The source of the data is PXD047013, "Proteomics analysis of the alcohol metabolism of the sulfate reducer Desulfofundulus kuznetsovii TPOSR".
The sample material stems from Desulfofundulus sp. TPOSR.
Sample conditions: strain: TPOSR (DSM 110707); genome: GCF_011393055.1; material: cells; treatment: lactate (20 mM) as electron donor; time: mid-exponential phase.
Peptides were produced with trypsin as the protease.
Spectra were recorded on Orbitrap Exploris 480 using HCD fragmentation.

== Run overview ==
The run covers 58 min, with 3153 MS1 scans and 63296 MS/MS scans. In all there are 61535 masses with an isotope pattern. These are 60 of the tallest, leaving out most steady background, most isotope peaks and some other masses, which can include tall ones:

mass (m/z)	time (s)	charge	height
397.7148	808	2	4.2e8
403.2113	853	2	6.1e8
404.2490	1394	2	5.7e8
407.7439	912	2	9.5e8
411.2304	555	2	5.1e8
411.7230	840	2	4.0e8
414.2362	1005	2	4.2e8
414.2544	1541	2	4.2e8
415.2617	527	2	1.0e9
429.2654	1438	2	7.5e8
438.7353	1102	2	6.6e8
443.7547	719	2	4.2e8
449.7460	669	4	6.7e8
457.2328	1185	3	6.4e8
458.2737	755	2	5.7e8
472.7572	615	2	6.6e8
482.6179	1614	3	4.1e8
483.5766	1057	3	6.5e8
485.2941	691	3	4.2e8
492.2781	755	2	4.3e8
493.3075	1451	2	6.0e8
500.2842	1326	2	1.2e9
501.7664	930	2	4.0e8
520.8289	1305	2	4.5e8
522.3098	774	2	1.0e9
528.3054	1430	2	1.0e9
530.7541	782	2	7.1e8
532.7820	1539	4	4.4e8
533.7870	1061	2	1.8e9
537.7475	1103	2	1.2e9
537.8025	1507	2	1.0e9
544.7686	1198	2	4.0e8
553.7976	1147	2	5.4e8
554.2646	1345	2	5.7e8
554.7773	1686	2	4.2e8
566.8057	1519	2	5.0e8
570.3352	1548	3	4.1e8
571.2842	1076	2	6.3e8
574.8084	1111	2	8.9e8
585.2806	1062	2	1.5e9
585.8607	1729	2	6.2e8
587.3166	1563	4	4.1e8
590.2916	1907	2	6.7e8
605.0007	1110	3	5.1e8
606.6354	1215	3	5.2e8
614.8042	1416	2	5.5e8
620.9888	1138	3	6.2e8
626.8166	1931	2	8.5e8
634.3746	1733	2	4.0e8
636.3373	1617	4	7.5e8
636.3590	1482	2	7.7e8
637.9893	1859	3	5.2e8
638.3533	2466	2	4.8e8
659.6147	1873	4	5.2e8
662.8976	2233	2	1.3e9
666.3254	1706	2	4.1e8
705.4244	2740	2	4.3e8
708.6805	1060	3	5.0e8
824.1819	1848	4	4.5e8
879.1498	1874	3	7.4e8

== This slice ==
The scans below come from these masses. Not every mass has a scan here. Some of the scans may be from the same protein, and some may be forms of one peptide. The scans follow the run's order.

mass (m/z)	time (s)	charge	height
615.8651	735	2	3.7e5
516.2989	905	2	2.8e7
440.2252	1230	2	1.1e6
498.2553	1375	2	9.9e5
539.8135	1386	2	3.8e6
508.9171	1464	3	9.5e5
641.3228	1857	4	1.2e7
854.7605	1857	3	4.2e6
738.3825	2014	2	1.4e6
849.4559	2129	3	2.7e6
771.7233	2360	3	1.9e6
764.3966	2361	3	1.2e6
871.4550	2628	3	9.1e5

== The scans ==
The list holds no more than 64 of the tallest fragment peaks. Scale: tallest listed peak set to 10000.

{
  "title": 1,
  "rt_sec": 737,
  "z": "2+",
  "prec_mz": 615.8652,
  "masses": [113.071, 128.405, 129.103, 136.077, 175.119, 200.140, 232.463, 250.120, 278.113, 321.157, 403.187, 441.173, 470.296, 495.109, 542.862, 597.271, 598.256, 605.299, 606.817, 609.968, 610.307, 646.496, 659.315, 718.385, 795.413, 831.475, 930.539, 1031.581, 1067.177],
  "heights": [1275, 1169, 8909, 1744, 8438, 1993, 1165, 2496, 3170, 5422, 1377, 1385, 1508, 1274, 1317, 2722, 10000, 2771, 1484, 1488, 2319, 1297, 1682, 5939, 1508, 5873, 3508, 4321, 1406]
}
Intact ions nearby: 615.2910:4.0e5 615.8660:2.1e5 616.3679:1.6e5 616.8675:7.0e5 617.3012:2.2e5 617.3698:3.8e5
Annotation: 175.119 y1 +R | 605.299 y7 | 718.385 y8 +I | 831.475 y9 +I | 930.539 y10 +V | 1031.581 y11 +T | 200.140 b2 +AK
Candidate: AKTVIIATGGSGR, probability 0.99
From: Succinate dehydrogenase / fumarate reductase flavoprotein subunit (SAMN02745219_03089, A0A1M6L904, Desulfofundulus thermosubterraneus)

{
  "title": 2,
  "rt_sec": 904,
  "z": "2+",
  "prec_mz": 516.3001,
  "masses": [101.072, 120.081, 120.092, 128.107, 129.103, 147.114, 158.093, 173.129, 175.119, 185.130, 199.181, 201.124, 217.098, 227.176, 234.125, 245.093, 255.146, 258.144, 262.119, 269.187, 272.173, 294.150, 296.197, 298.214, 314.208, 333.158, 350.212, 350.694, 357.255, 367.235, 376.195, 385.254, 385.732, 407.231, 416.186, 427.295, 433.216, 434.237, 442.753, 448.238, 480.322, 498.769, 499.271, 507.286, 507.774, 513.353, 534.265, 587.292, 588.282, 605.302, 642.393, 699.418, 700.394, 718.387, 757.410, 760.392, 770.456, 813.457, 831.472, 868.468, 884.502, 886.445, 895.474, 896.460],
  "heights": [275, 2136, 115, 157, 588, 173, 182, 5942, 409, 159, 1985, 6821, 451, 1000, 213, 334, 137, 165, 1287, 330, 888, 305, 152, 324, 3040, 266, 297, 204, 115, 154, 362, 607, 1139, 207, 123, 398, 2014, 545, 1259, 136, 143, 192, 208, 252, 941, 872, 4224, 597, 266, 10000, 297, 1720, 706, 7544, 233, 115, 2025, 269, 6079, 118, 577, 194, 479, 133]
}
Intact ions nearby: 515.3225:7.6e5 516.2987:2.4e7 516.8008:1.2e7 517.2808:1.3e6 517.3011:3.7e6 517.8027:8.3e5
Against scan 1, this peptide measures about 199.13 Da lighter. Recurring here: scan 1's y1, y7, y8 and y9.
Annotation: 175.119 y1 +R | 376.195 y4 +GSG | 433.216 y5 +G | 534.265 y6 +T | 605.302 y7 +A | 718.387 y8 +I | 831.472 y9 +I | 201.124 b2 +TV | 314.208 b3 +I | 427.295 b4 +I | 158.093 y1-NH3 | 416.186 y5-NH3 | 587.292 y7-H2O | 588.282 y7-NH3 | 294.150 y7-H2O 2+ | 350.694 y8-H2O 2+ | 813.457 y9-H2O | 407.231 y9-H2O 2+ | 296.197 b3-H2O | 480.322 b5-H2O | 173.129 a2 | 185.130 int IA | 199.181 int II-CO | 227.176 int II | 298.214 int IIA
Candidate: TVIIATGGSGR, probability 0.99
From: Succinate dehydrogenase / fumarate reductase flavoprotein subunit (SAMN02745219_03089, A0A1M6L904, Desulfofundulus thermosubterraneus)

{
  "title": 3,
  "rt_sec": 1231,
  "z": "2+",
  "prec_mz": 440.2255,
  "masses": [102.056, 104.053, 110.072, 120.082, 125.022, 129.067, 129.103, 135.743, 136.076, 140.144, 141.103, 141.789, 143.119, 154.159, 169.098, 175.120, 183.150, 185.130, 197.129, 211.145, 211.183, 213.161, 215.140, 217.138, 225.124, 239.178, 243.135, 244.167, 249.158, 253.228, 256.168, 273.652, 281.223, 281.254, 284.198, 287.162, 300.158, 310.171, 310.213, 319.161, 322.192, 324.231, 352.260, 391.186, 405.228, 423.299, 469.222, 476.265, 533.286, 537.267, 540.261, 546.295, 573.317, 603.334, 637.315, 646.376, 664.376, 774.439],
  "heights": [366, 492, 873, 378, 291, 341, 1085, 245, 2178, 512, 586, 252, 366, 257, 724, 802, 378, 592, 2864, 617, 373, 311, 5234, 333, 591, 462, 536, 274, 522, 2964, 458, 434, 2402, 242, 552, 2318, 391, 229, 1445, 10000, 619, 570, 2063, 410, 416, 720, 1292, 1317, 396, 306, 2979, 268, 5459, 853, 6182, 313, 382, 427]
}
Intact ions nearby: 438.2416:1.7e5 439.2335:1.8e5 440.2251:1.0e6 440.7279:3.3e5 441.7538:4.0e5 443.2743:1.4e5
Annotation: 175.120 y1 +R | 322.192 y2 +F | 469.222 y3 +M[Oxidation] | 540.261 y4 +A | 637.315 y5 +P | 319.161 y5 2+ | 243.135 b2 +EL | 405.228 y3-CH4SO | 476.265 y4-CH4SO | 573.317 y5-CH4SO | 287.162 y5-CH4SO 2+ | 225.124 b2-H2O | 102.056 a1 | 215.140 a2 | 141.103 int PA-CO | 169.098 int PA | 183.150 int LP-CO | 211.145 int LP | 104.053 immonium M | 120.082 immonium F
Candidate: ELPAM[Oxidation]FR, probability 0.85
From: Succinate dehydrogenase / fumarate reductase flavoprotein subunit (SAMN02745219_03089, A0A1M6L904, Desulfofundulus thermosubterraneus)

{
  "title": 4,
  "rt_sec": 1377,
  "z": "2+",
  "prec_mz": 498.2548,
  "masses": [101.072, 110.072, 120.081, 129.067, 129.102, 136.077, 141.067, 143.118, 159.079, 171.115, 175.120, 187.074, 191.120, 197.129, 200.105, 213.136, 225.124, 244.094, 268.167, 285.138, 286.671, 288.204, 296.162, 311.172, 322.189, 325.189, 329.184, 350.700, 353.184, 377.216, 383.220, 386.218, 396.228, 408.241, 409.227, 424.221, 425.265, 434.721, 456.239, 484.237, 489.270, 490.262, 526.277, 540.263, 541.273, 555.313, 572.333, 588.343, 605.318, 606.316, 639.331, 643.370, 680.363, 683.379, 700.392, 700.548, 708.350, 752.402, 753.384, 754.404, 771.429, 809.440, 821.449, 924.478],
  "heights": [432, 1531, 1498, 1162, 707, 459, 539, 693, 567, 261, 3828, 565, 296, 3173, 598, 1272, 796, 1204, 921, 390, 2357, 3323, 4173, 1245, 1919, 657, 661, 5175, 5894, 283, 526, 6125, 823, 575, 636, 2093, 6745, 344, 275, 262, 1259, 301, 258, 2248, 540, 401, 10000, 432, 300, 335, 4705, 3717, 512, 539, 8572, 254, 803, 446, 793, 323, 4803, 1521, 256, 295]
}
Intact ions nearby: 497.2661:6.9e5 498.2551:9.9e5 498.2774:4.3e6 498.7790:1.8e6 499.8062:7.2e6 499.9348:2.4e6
Annotation: 175.120 y1 +R | 409.227 y3 +AY | 540.263 y4 +M | 639.331 y5 +V | 752.402 y6 +I | 809.440 y7 +G | 924.478 y8 +D | 187.074 b2 +AD | 244.094 b3 +G | 456.239 b5 +IV | 159.079 a2 | 136.077 immonium Y
Candidate: ADGIVMAYR, probability 0.99
From: Succinate dehydrogenase / fumarate reductase flavoprotein subunit (SAMN02745219_03089, A0A1M6L904, Desulfofundulus thermosubterraneus)

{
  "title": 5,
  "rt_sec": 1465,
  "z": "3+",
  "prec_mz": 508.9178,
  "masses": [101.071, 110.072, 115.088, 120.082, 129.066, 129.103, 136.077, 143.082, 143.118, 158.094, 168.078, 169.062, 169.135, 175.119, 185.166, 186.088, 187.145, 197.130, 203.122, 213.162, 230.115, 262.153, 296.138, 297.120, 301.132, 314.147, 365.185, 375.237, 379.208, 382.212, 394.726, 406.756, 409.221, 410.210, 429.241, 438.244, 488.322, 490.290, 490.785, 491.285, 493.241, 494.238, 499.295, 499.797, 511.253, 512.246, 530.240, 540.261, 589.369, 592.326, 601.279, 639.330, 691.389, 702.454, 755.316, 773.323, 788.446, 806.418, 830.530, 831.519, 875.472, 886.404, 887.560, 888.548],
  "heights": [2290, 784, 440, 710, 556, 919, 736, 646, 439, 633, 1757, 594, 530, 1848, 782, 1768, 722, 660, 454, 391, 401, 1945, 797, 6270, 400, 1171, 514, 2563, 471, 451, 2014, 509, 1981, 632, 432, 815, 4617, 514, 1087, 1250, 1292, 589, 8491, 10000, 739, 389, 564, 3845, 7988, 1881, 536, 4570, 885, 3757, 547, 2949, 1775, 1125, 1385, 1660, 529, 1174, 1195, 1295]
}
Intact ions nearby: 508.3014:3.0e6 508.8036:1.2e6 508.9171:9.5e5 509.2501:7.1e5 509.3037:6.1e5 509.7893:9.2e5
Relative to scan 4, this peptide measures about 529.24 Da heavier. The peaks in common include that scan's y1, y3, y4 and y5. Shifted by that mass: that scan's b3 to 773.323 (b8 here).
Annotation: 175.119 y1 +R | 409.221 y3 +AY | 540.261 y4 +M | 639.330 y5 +V | 301.132 b2 +HY | 530.240 b5 +GAT | 601.279 b6 +A | 773.323 b8 +DG | 886.404 b9 +I | 493.241 b10 2+ +V | 158.094 y1-NH3 | 755.316 b8-H2O | 230.115 int GAT | 110.072 immonium H | 136.077 immonium Y
Candidate: HYGATADGIVMAYR, probability 0.99
From: Succinate dehydrogenase / fumarate reductase flavoprotein subunit (SAMN02745219_03089, A0A1M6L904, Desulfofundulus thermosubterraneus)

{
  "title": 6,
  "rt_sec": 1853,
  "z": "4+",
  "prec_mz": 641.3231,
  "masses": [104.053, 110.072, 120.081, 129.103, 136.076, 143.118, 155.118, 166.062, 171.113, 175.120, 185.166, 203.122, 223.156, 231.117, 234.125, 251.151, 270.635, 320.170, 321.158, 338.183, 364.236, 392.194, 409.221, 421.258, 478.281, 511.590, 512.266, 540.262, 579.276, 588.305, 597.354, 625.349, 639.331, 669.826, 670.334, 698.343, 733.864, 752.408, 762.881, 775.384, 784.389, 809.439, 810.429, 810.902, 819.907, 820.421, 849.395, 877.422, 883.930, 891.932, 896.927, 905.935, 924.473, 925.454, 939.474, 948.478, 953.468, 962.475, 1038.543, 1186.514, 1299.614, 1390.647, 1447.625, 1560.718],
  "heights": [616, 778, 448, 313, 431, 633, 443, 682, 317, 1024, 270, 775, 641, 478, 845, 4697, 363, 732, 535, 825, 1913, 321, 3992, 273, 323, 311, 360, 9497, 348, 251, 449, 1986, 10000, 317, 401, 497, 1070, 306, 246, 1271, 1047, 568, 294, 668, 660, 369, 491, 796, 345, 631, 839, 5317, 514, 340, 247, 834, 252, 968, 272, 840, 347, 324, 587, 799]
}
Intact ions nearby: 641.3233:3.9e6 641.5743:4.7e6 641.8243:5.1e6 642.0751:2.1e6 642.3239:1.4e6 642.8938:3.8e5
Relative to scan 5, the neutral mass is about 1037.53 Da heavier. Recurring here: scan 5's y1, y3, y4 and y5.
Annotation: 175.120 y1 +R | 338.183 y2 +Y | 409.221 y3 +A | 540.262 y4 +M | 270.635 y4 2+ | 639.331 y5 +V | 320.170 y5 2+ | 752.408 y6 +I | 809.439 y7 +G | 924.473 y8 +D | 251.151 b2 +LH | 364.236 b3 +I | 421.258 b4 +G | 478.281 b5 +G | 625.349 b6 +F | 1038.543 b10 | 588.305 b11 2+ +H | 698.343 b13 2+ +YG | 733.864 b14 2+ +A | 784.389 b15 2+ +T | 819.907 b16 2+ +A | 877.422 b17 2+ +D | 905.935 b18 2+ +G | 962.475 b19 2+ +I | 321.158 y2-NH3 | 392.194 y3-NH3 | 775.384 b15-H2O 2+ | 810.902 b16-H2O 2+ | 896.927 b18-H2O 2+ | 953.468 b19-H2O 2+ | 223.156 a2 | 597.354 a6 | 143.118 int IG-CO | 171.113 int IG | 203.122 int VM-CO | 231.117 int VM | 104.053 immonium M | 110.072 immonium H | 120.081 immonium F | 136.076 immonium Y
Candidate: LHIGGFPTTNHYGATADGIVMAYR, probability 0.99
From: Succinate dehydrogenase / fumarate reductase flavoprotein subunit (SAMN02745219_03089, A0A1M6L904, Desulfofundulus thermosubterraneus)

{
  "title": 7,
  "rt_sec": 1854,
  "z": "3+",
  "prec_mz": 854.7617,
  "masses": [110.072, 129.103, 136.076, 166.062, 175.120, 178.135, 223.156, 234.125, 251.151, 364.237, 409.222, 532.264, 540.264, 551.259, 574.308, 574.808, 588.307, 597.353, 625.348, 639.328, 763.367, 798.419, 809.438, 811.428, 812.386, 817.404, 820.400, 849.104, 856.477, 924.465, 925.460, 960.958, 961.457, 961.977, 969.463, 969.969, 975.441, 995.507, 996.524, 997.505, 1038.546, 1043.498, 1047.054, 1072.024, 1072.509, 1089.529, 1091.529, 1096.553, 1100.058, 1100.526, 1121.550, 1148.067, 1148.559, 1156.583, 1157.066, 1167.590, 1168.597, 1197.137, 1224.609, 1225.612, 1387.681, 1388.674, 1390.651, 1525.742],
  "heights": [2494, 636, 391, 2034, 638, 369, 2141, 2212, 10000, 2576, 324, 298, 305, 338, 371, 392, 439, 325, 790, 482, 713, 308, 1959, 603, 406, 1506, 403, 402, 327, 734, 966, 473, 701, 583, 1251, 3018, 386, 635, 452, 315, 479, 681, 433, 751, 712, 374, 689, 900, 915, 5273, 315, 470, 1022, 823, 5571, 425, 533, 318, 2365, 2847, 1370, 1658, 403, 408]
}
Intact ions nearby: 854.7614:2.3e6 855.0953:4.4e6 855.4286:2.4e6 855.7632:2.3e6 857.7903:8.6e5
The same neutral mass as scan 6, in a different charge state and at about the same time. The peaks in common include that scan's b10, b11 2+, y1, y3, y4, y5, y7 and y8.
Annotation: 175.120 y1 +R | 409.222 y3 +AY | 540.264 y4 +M | 639.328 y5 +V | 809.438 y7 +GI | 924.465 y8 +D | 995.507 y9 +A | 1096.553 y10 +T | 1167.590 y11 +A | 1224.609 y12 +G | 1387.681 y13 +Y | 969.463 y18 2+ | 251.151 b2 +LH | 364.237 b3 +I | 625.348 b6 +GGF | 1038.546 b10 | 588.307 b11 2+ +H | 960.958 y18-NH3 2+ | 223.156 a2 | 597.353 a6 | 551.259 int PTTNH | 110.072 immonium H | 136.076 immonium Y | 961.457 y18-NH3 2+ 13C | 1168.597 y11 13C | 1225.612 y12 13C | 1388.674 y13 13C
Candidate: LHIGGFPTTNHYGATADGIVMAYR, probability 0.99
From: Succinate dehydrogenase / fumarate reductase flavoprotein subunit (SAMN02745219_03089, A0A1M6L904, Desulfofundulus thermosubterraneus)

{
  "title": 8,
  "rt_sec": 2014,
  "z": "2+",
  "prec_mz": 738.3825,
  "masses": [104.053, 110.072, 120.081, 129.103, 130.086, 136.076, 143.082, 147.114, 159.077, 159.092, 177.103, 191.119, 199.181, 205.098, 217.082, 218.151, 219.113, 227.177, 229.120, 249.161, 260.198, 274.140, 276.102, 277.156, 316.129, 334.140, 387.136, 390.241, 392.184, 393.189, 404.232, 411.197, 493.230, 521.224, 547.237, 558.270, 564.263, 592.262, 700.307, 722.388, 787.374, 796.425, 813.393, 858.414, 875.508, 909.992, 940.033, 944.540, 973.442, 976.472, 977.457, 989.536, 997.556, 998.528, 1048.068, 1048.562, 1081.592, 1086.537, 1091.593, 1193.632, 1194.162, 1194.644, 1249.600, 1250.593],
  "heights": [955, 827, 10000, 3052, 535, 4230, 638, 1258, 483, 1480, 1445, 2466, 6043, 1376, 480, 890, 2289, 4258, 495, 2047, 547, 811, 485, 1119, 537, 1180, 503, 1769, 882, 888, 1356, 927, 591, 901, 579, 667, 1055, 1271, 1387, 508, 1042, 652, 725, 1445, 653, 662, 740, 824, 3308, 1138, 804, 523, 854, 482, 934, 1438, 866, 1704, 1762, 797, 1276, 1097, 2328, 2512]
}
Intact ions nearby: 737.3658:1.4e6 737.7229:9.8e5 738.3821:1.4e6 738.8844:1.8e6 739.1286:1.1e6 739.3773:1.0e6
Annotation: 274.140 y3 +PTG | 411.197 y4 +H | 558.270 y5 +F | 787.374 y7 +TQ | 858.414 y8 +A | 973.442 y9 +D | 1086.537 y10 +L | 1249.600 y11 +Y | 227.177 b2 +LI | 390.241 b3 +Y | 159.077 y2-H2O | 393.189 y4-H2O | 199.181 a2 | 229.120 int LD | 249.161 int IY-CO | 277.156 int IY | 392.184 int YLD | 110.072 immonium H | 120.081 immonium F | 136.076 immonium Y | 1250.593 y11 13C
Candidate: LIYLDATQFHPTG, probability 0.99
From: Succinate dehydrogenase / fumarate reductase flavoprotein subunit (SAMN02745219_03089, A0A1M6L904, Desulfofundulus thermosubterraneus)

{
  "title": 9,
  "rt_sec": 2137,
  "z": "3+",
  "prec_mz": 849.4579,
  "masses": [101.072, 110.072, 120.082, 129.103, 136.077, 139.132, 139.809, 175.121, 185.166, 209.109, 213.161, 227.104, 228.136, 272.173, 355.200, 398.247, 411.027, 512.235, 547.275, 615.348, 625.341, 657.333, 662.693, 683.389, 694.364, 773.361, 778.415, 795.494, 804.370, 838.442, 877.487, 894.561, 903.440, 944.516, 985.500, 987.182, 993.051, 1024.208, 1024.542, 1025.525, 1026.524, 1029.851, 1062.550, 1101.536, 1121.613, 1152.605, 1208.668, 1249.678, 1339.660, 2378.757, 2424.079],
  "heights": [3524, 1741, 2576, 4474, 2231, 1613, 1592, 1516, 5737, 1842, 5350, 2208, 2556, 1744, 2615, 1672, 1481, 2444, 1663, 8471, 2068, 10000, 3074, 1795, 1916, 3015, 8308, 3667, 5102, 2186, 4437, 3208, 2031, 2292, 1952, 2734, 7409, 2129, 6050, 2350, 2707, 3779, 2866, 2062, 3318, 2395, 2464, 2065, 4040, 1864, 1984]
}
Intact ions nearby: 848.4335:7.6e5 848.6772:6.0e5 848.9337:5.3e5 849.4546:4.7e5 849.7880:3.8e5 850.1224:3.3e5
Annotation: 175.121 y1 +R | 615.348 y5 | 778.415 y6 +Y | 877.487 y7 +V | 1024.542 y8 +F | 1152.605 y9 +Q | 795.494 b8 | 398.247 b8 2+ | 894.561 b9 +V | 1208.668 b12 +NAE | 1062.550 b20-H2O 2+ | 228.136 int GLG | 101.072 immonium Q | 120.082 immonium F | 136.077 immonium Y
Candidate: VRGLGAQLVNAEGEQFVYPLETR, probability 0.90
From: Succinate dehydrogenase / fumarate reductase flavoprotein subunit (SAMN02745219_03089, A0A1M6L904, Desulfofundulus thermosubterraneus)

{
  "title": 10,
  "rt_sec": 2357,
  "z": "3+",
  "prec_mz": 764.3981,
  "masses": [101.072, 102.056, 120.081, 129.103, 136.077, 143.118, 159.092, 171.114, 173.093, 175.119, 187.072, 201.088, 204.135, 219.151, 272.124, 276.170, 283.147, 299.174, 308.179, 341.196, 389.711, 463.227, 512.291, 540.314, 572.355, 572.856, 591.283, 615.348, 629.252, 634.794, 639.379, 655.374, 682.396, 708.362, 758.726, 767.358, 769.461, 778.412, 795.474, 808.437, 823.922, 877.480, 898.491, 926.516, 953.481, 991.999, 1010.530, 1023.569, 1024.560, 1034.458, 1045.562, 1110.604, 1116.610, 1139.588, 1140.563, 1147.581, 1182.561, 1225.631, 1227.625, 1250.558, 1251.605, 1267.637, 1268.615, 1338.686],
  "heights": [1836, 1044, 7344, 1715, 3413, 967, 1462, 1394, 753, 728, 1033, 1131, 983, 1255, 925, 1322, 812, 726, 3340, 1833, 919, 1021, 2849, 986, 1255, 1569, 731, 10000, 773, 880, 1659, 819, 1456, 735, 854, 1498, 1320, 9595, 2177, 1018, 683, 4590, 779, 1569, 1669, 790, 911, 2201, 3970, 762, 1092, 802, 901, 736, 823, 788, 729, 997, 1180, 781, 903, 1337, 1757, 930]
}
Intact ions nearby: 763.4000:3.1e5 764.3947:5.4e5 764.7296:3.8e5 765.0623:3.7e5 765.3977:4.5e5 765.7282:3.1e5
Compared with scan 9, the neutral mass is about 255.18 Da lighter. The peaks in common include that scan's y1, y5, y6, y7 and y8. Moved by the same mass: that scan's b8 to 540.314 (b6 here), b9 to 639.379 (b7 here).
Annotation: 175.119 y1 +R | 276.170 y2 +T | 615.348 y5 +PLE | 308.179 y5 2+ | 778.412 y6 +Y | 389.711 y6 2+ | 877.480 y7 +V | 1024.560 y8 +F | 1338.686 y11 +GEQ | 171.114 b2 +GL | 299.174 b4 +GA | 540.314 b6 +QL | 639.379 b7 +V | 1010.530 b11 | 1139.588 b12 +E | 1267.637 b13 +Q | 143.118 a2 | 758.726 parent-NH3 3+ | 173.093 int AE-CO | 187.072 int EG | 201.088 int AE | 101.072 immonium Q | 102.056 immonium E | 120.081 immonium F | 136.077 immonium Y
Candidate: GLGAQLVNAEGEQFVYPLETR, probability 0.99
From: Succinate dehydrogenase / fumarate reductase flavoprotein subunit (SAMN02745219_03089, A0A1M6L904, Desulfofundulus thermosubterraneus)

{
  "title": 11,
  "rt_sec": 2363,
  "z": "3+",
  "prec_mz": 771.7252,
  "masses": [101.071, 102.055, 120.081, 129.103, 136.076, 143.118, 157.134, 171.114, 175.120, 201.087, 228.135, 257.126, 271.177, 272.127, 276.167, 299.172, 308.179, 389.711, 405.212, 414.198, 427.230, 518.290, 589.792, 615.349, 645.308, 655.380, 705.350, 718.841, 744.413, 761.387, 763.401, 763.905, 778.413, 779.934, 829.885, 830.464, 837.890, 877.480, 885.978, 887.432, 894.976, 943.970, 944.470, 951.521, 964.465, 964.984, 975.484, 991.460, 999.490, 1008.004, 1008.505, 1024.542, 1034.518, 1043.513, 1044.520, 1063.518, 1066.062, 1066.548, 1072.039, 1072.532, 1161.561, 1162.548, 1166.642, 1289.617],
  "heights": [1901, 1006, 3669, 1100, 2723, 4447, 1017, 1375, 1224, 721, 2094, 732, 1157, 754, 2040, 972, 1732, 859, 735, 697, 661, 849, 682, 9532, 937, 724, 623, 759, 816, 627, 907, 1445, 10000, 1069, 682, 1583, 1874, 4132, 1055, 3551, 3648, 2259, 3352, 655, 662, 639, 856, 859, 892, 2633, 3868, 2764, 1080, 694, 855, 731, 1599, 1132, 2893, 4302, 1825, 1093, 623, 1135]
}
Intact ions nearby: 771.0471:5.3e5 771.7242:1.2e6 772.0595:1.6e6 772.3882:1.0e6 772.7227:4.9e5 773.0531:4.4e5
Relative to scan 10, the neutral mass is about 21.98 Da heavier. Recurring here: that scan's y1, y2, y5, y5 2+, y6, y6 2+, y7 and y8. Moved by the same mass: scan 10's b12 to 1161.561, b13 to 1289.617.
Annotation: 175.120 y1 +R | 276.167 y2 +T | 405.212 y3 +E | 518.290 y4 +L | 615.349 y5 +P | 308.179 y5 2+ | 778.413 y6 +Y | 389.711 y6 2+ | 877.480 y7 +V | 1024.542 y8 +F | 837.890 y14 2+ | 887.432 y15 2+ +V | 943.970 y16 2+ +L | 1008.004 y17 2+ +Q | 1043.513 y18 2+ +A | 1072.039 y19 2+ +G | 171.114 b2 +GL | 228.135 b3 +G | 299.172 b4 +A | 427.230 b5 +Q | 1161.561 b12 | 1289.617 b13 +Q | 761.387 y6-NH3 | 999.490 y17-NH3 2+ | 1034.518 y18-H2O 2+ | 1063.518 y19-NH3 2+ | 143.118 a2 | 271.177 a4 | 201.087 int AE | 257.126 int GAQ | 414.198 int VNAE | 101.071 immonium Q | 102.055 immonium E | 120.081 immonium F | 136.076 immonium Y | 944.470 y16 2+ 13C | 1008.505 y17 2+ 13C | 1072.532 y19 2+ 13C
Candidate: GLGAQLVNAEGEQFVYPLETR + a sodium ion in place of a proton (+21.982 Da) (site open), probability 0.90
From: Succinate dehydrogenase / fumarate reductase flavoprotein subunit (SAMN02745219_03089, A0A1M6L904, Desulfofundulus thermosubterraneus)

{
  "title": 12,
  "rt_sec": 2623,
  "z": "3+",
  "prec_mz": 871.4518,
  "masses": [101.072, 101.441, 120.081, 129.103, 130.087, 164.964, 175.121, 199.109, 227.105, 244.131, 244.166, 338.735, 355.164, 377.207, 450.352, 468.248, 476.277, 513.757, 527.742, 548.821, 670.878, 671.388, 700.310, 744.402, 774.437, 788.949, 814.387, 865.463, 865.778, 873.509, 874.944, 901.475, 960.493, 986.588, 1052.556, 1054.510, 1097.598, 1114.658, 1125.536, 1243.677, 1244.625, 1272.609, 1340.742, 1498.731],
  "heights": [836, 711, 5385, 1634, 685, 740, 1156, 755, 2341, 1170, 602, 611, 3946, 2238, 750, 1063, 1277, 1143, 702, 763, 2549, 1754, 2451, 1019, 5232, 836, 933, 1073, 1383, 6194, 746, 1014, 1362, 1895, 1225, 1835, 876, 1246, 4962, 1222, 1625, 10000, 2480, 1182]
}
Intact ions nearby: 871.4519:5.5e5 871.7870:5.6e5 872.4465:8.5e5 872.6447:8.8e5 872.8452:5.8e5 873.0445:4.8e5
Annotation: 377.207 y3 +TEK | 476.277 y4 +V | 774.437 y7 +GQL | 873.509 y8 +V | 986.588 y9 +I | 1114.658 y10 +Q | 1243.677 y11 +E | 1340.742 y12 +P | 670.878 y12 2+ | 744.402 y13 2+ +F | 700.310 b6 | 1054.510 b10 | 527.742 b10 2+ | 1125.536 b11 +A | 1272.609 b12 +F | 129.103 y1-H2O | 130.087 y1-NH3 | 548.821 y10-H2O 2+ | 865.463 parent-H2O 3+ | 865.778 parent-NH3 3+ | 199.109 int PT | 227.105 int PE | 355.164 int PEQ | 468.248 int PEQI | 101.072 immonium Q | 120.081 immonium F
Candidate: DATQFHPTGVAFPEQIVGQLVTEK, probability 0.90
From: Succinate dehydrogenase / fumarate reductase flavoprotein subunit (SAMN02745219_03089, A0A1M6L904, Desulfofundulus thermosubterraneus)

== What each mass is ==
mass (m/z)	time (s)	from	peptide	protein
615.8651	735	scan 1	AKTVIIATGGSGR	Succinate dehydrogenase / fumarate reductase flavoprotein subunit (A0A1M6L904)
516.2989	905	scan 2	TVIIATGGSGR	Succinate dehydrogenase / fumarate reductase flavoprotein subunit (A0A1M6L904)
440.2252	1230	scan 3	ELPAM[Oxidation]FR	Succinate dehydrogenase / fumarate reductase flavoprotein subunit (A0A1M6L904)
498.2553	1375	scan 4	ADGIVMAYR	Succinate dehydrogenase / fumarate reductase flavoprotein subunit (A0A1M6L904)
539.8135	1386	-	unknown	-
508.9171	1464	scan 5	HYGATADGIVMAYR	Succinate dehydrogenase / fumarate reductase flavoprotein subunit (A0A1M6L904)
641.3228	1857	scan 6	LHIGGFPTTNHYGATADGIVMAYR	Succinate dehydrogenase / fumarate reductase flavoprotein subunit (A0A1M6L904)
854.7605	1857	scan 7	LHIGGFPTTNHYGATADGIVMAYR	Succinate dehydrogenase / fumarate reductase flavoprotein subunit (A0A1M6L904)
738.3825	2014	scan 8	LIYLDATQFHPTG	Succinate dehydrogenase / fumarate reductase flavoprotein subunit (A0A1M6L904)
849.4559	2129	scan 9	VRGLGAQLVNAEGEQFVYPLETR	Succinate dehydrogenase / fumarate reductase flavoprotein subunit (A0A1M6L904)
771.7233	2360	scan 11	GLGAQLVNAEGEQFVYPLETR plus a sodium ion in place of a proton (+21.982 Da), site not determined	Succinate dehydrogenase / fumarate reductase flavoprotein subunit (A0A1M6L904)
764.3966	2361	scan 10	GLGAQLVNAEGEQFVYPLETR	Succinate dehydrogenase / fumarate reductase flavoprotein subunit (A0A1M6L904)
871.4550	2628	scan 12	DATQFHPTGVAFPEQIVGQLVTEK	Succinate dehydrogenase / fumarate reductase flavoprotein subunit (A0A1M6L904)

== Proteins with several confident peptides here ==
- Scans 1, 2, 3, 4, 5, 6, 7, 8, 9, 10, 11 and 12: 10 peptides of Succinate dehydrogenase / fumarate reductase flavoprotein subunit (SAMN02745219_03089, A0A1M6L904, Desulfofundulus thermosubterraneus). These scans cover residues 268-304, 309-359 and 405-411 of its 533 residues.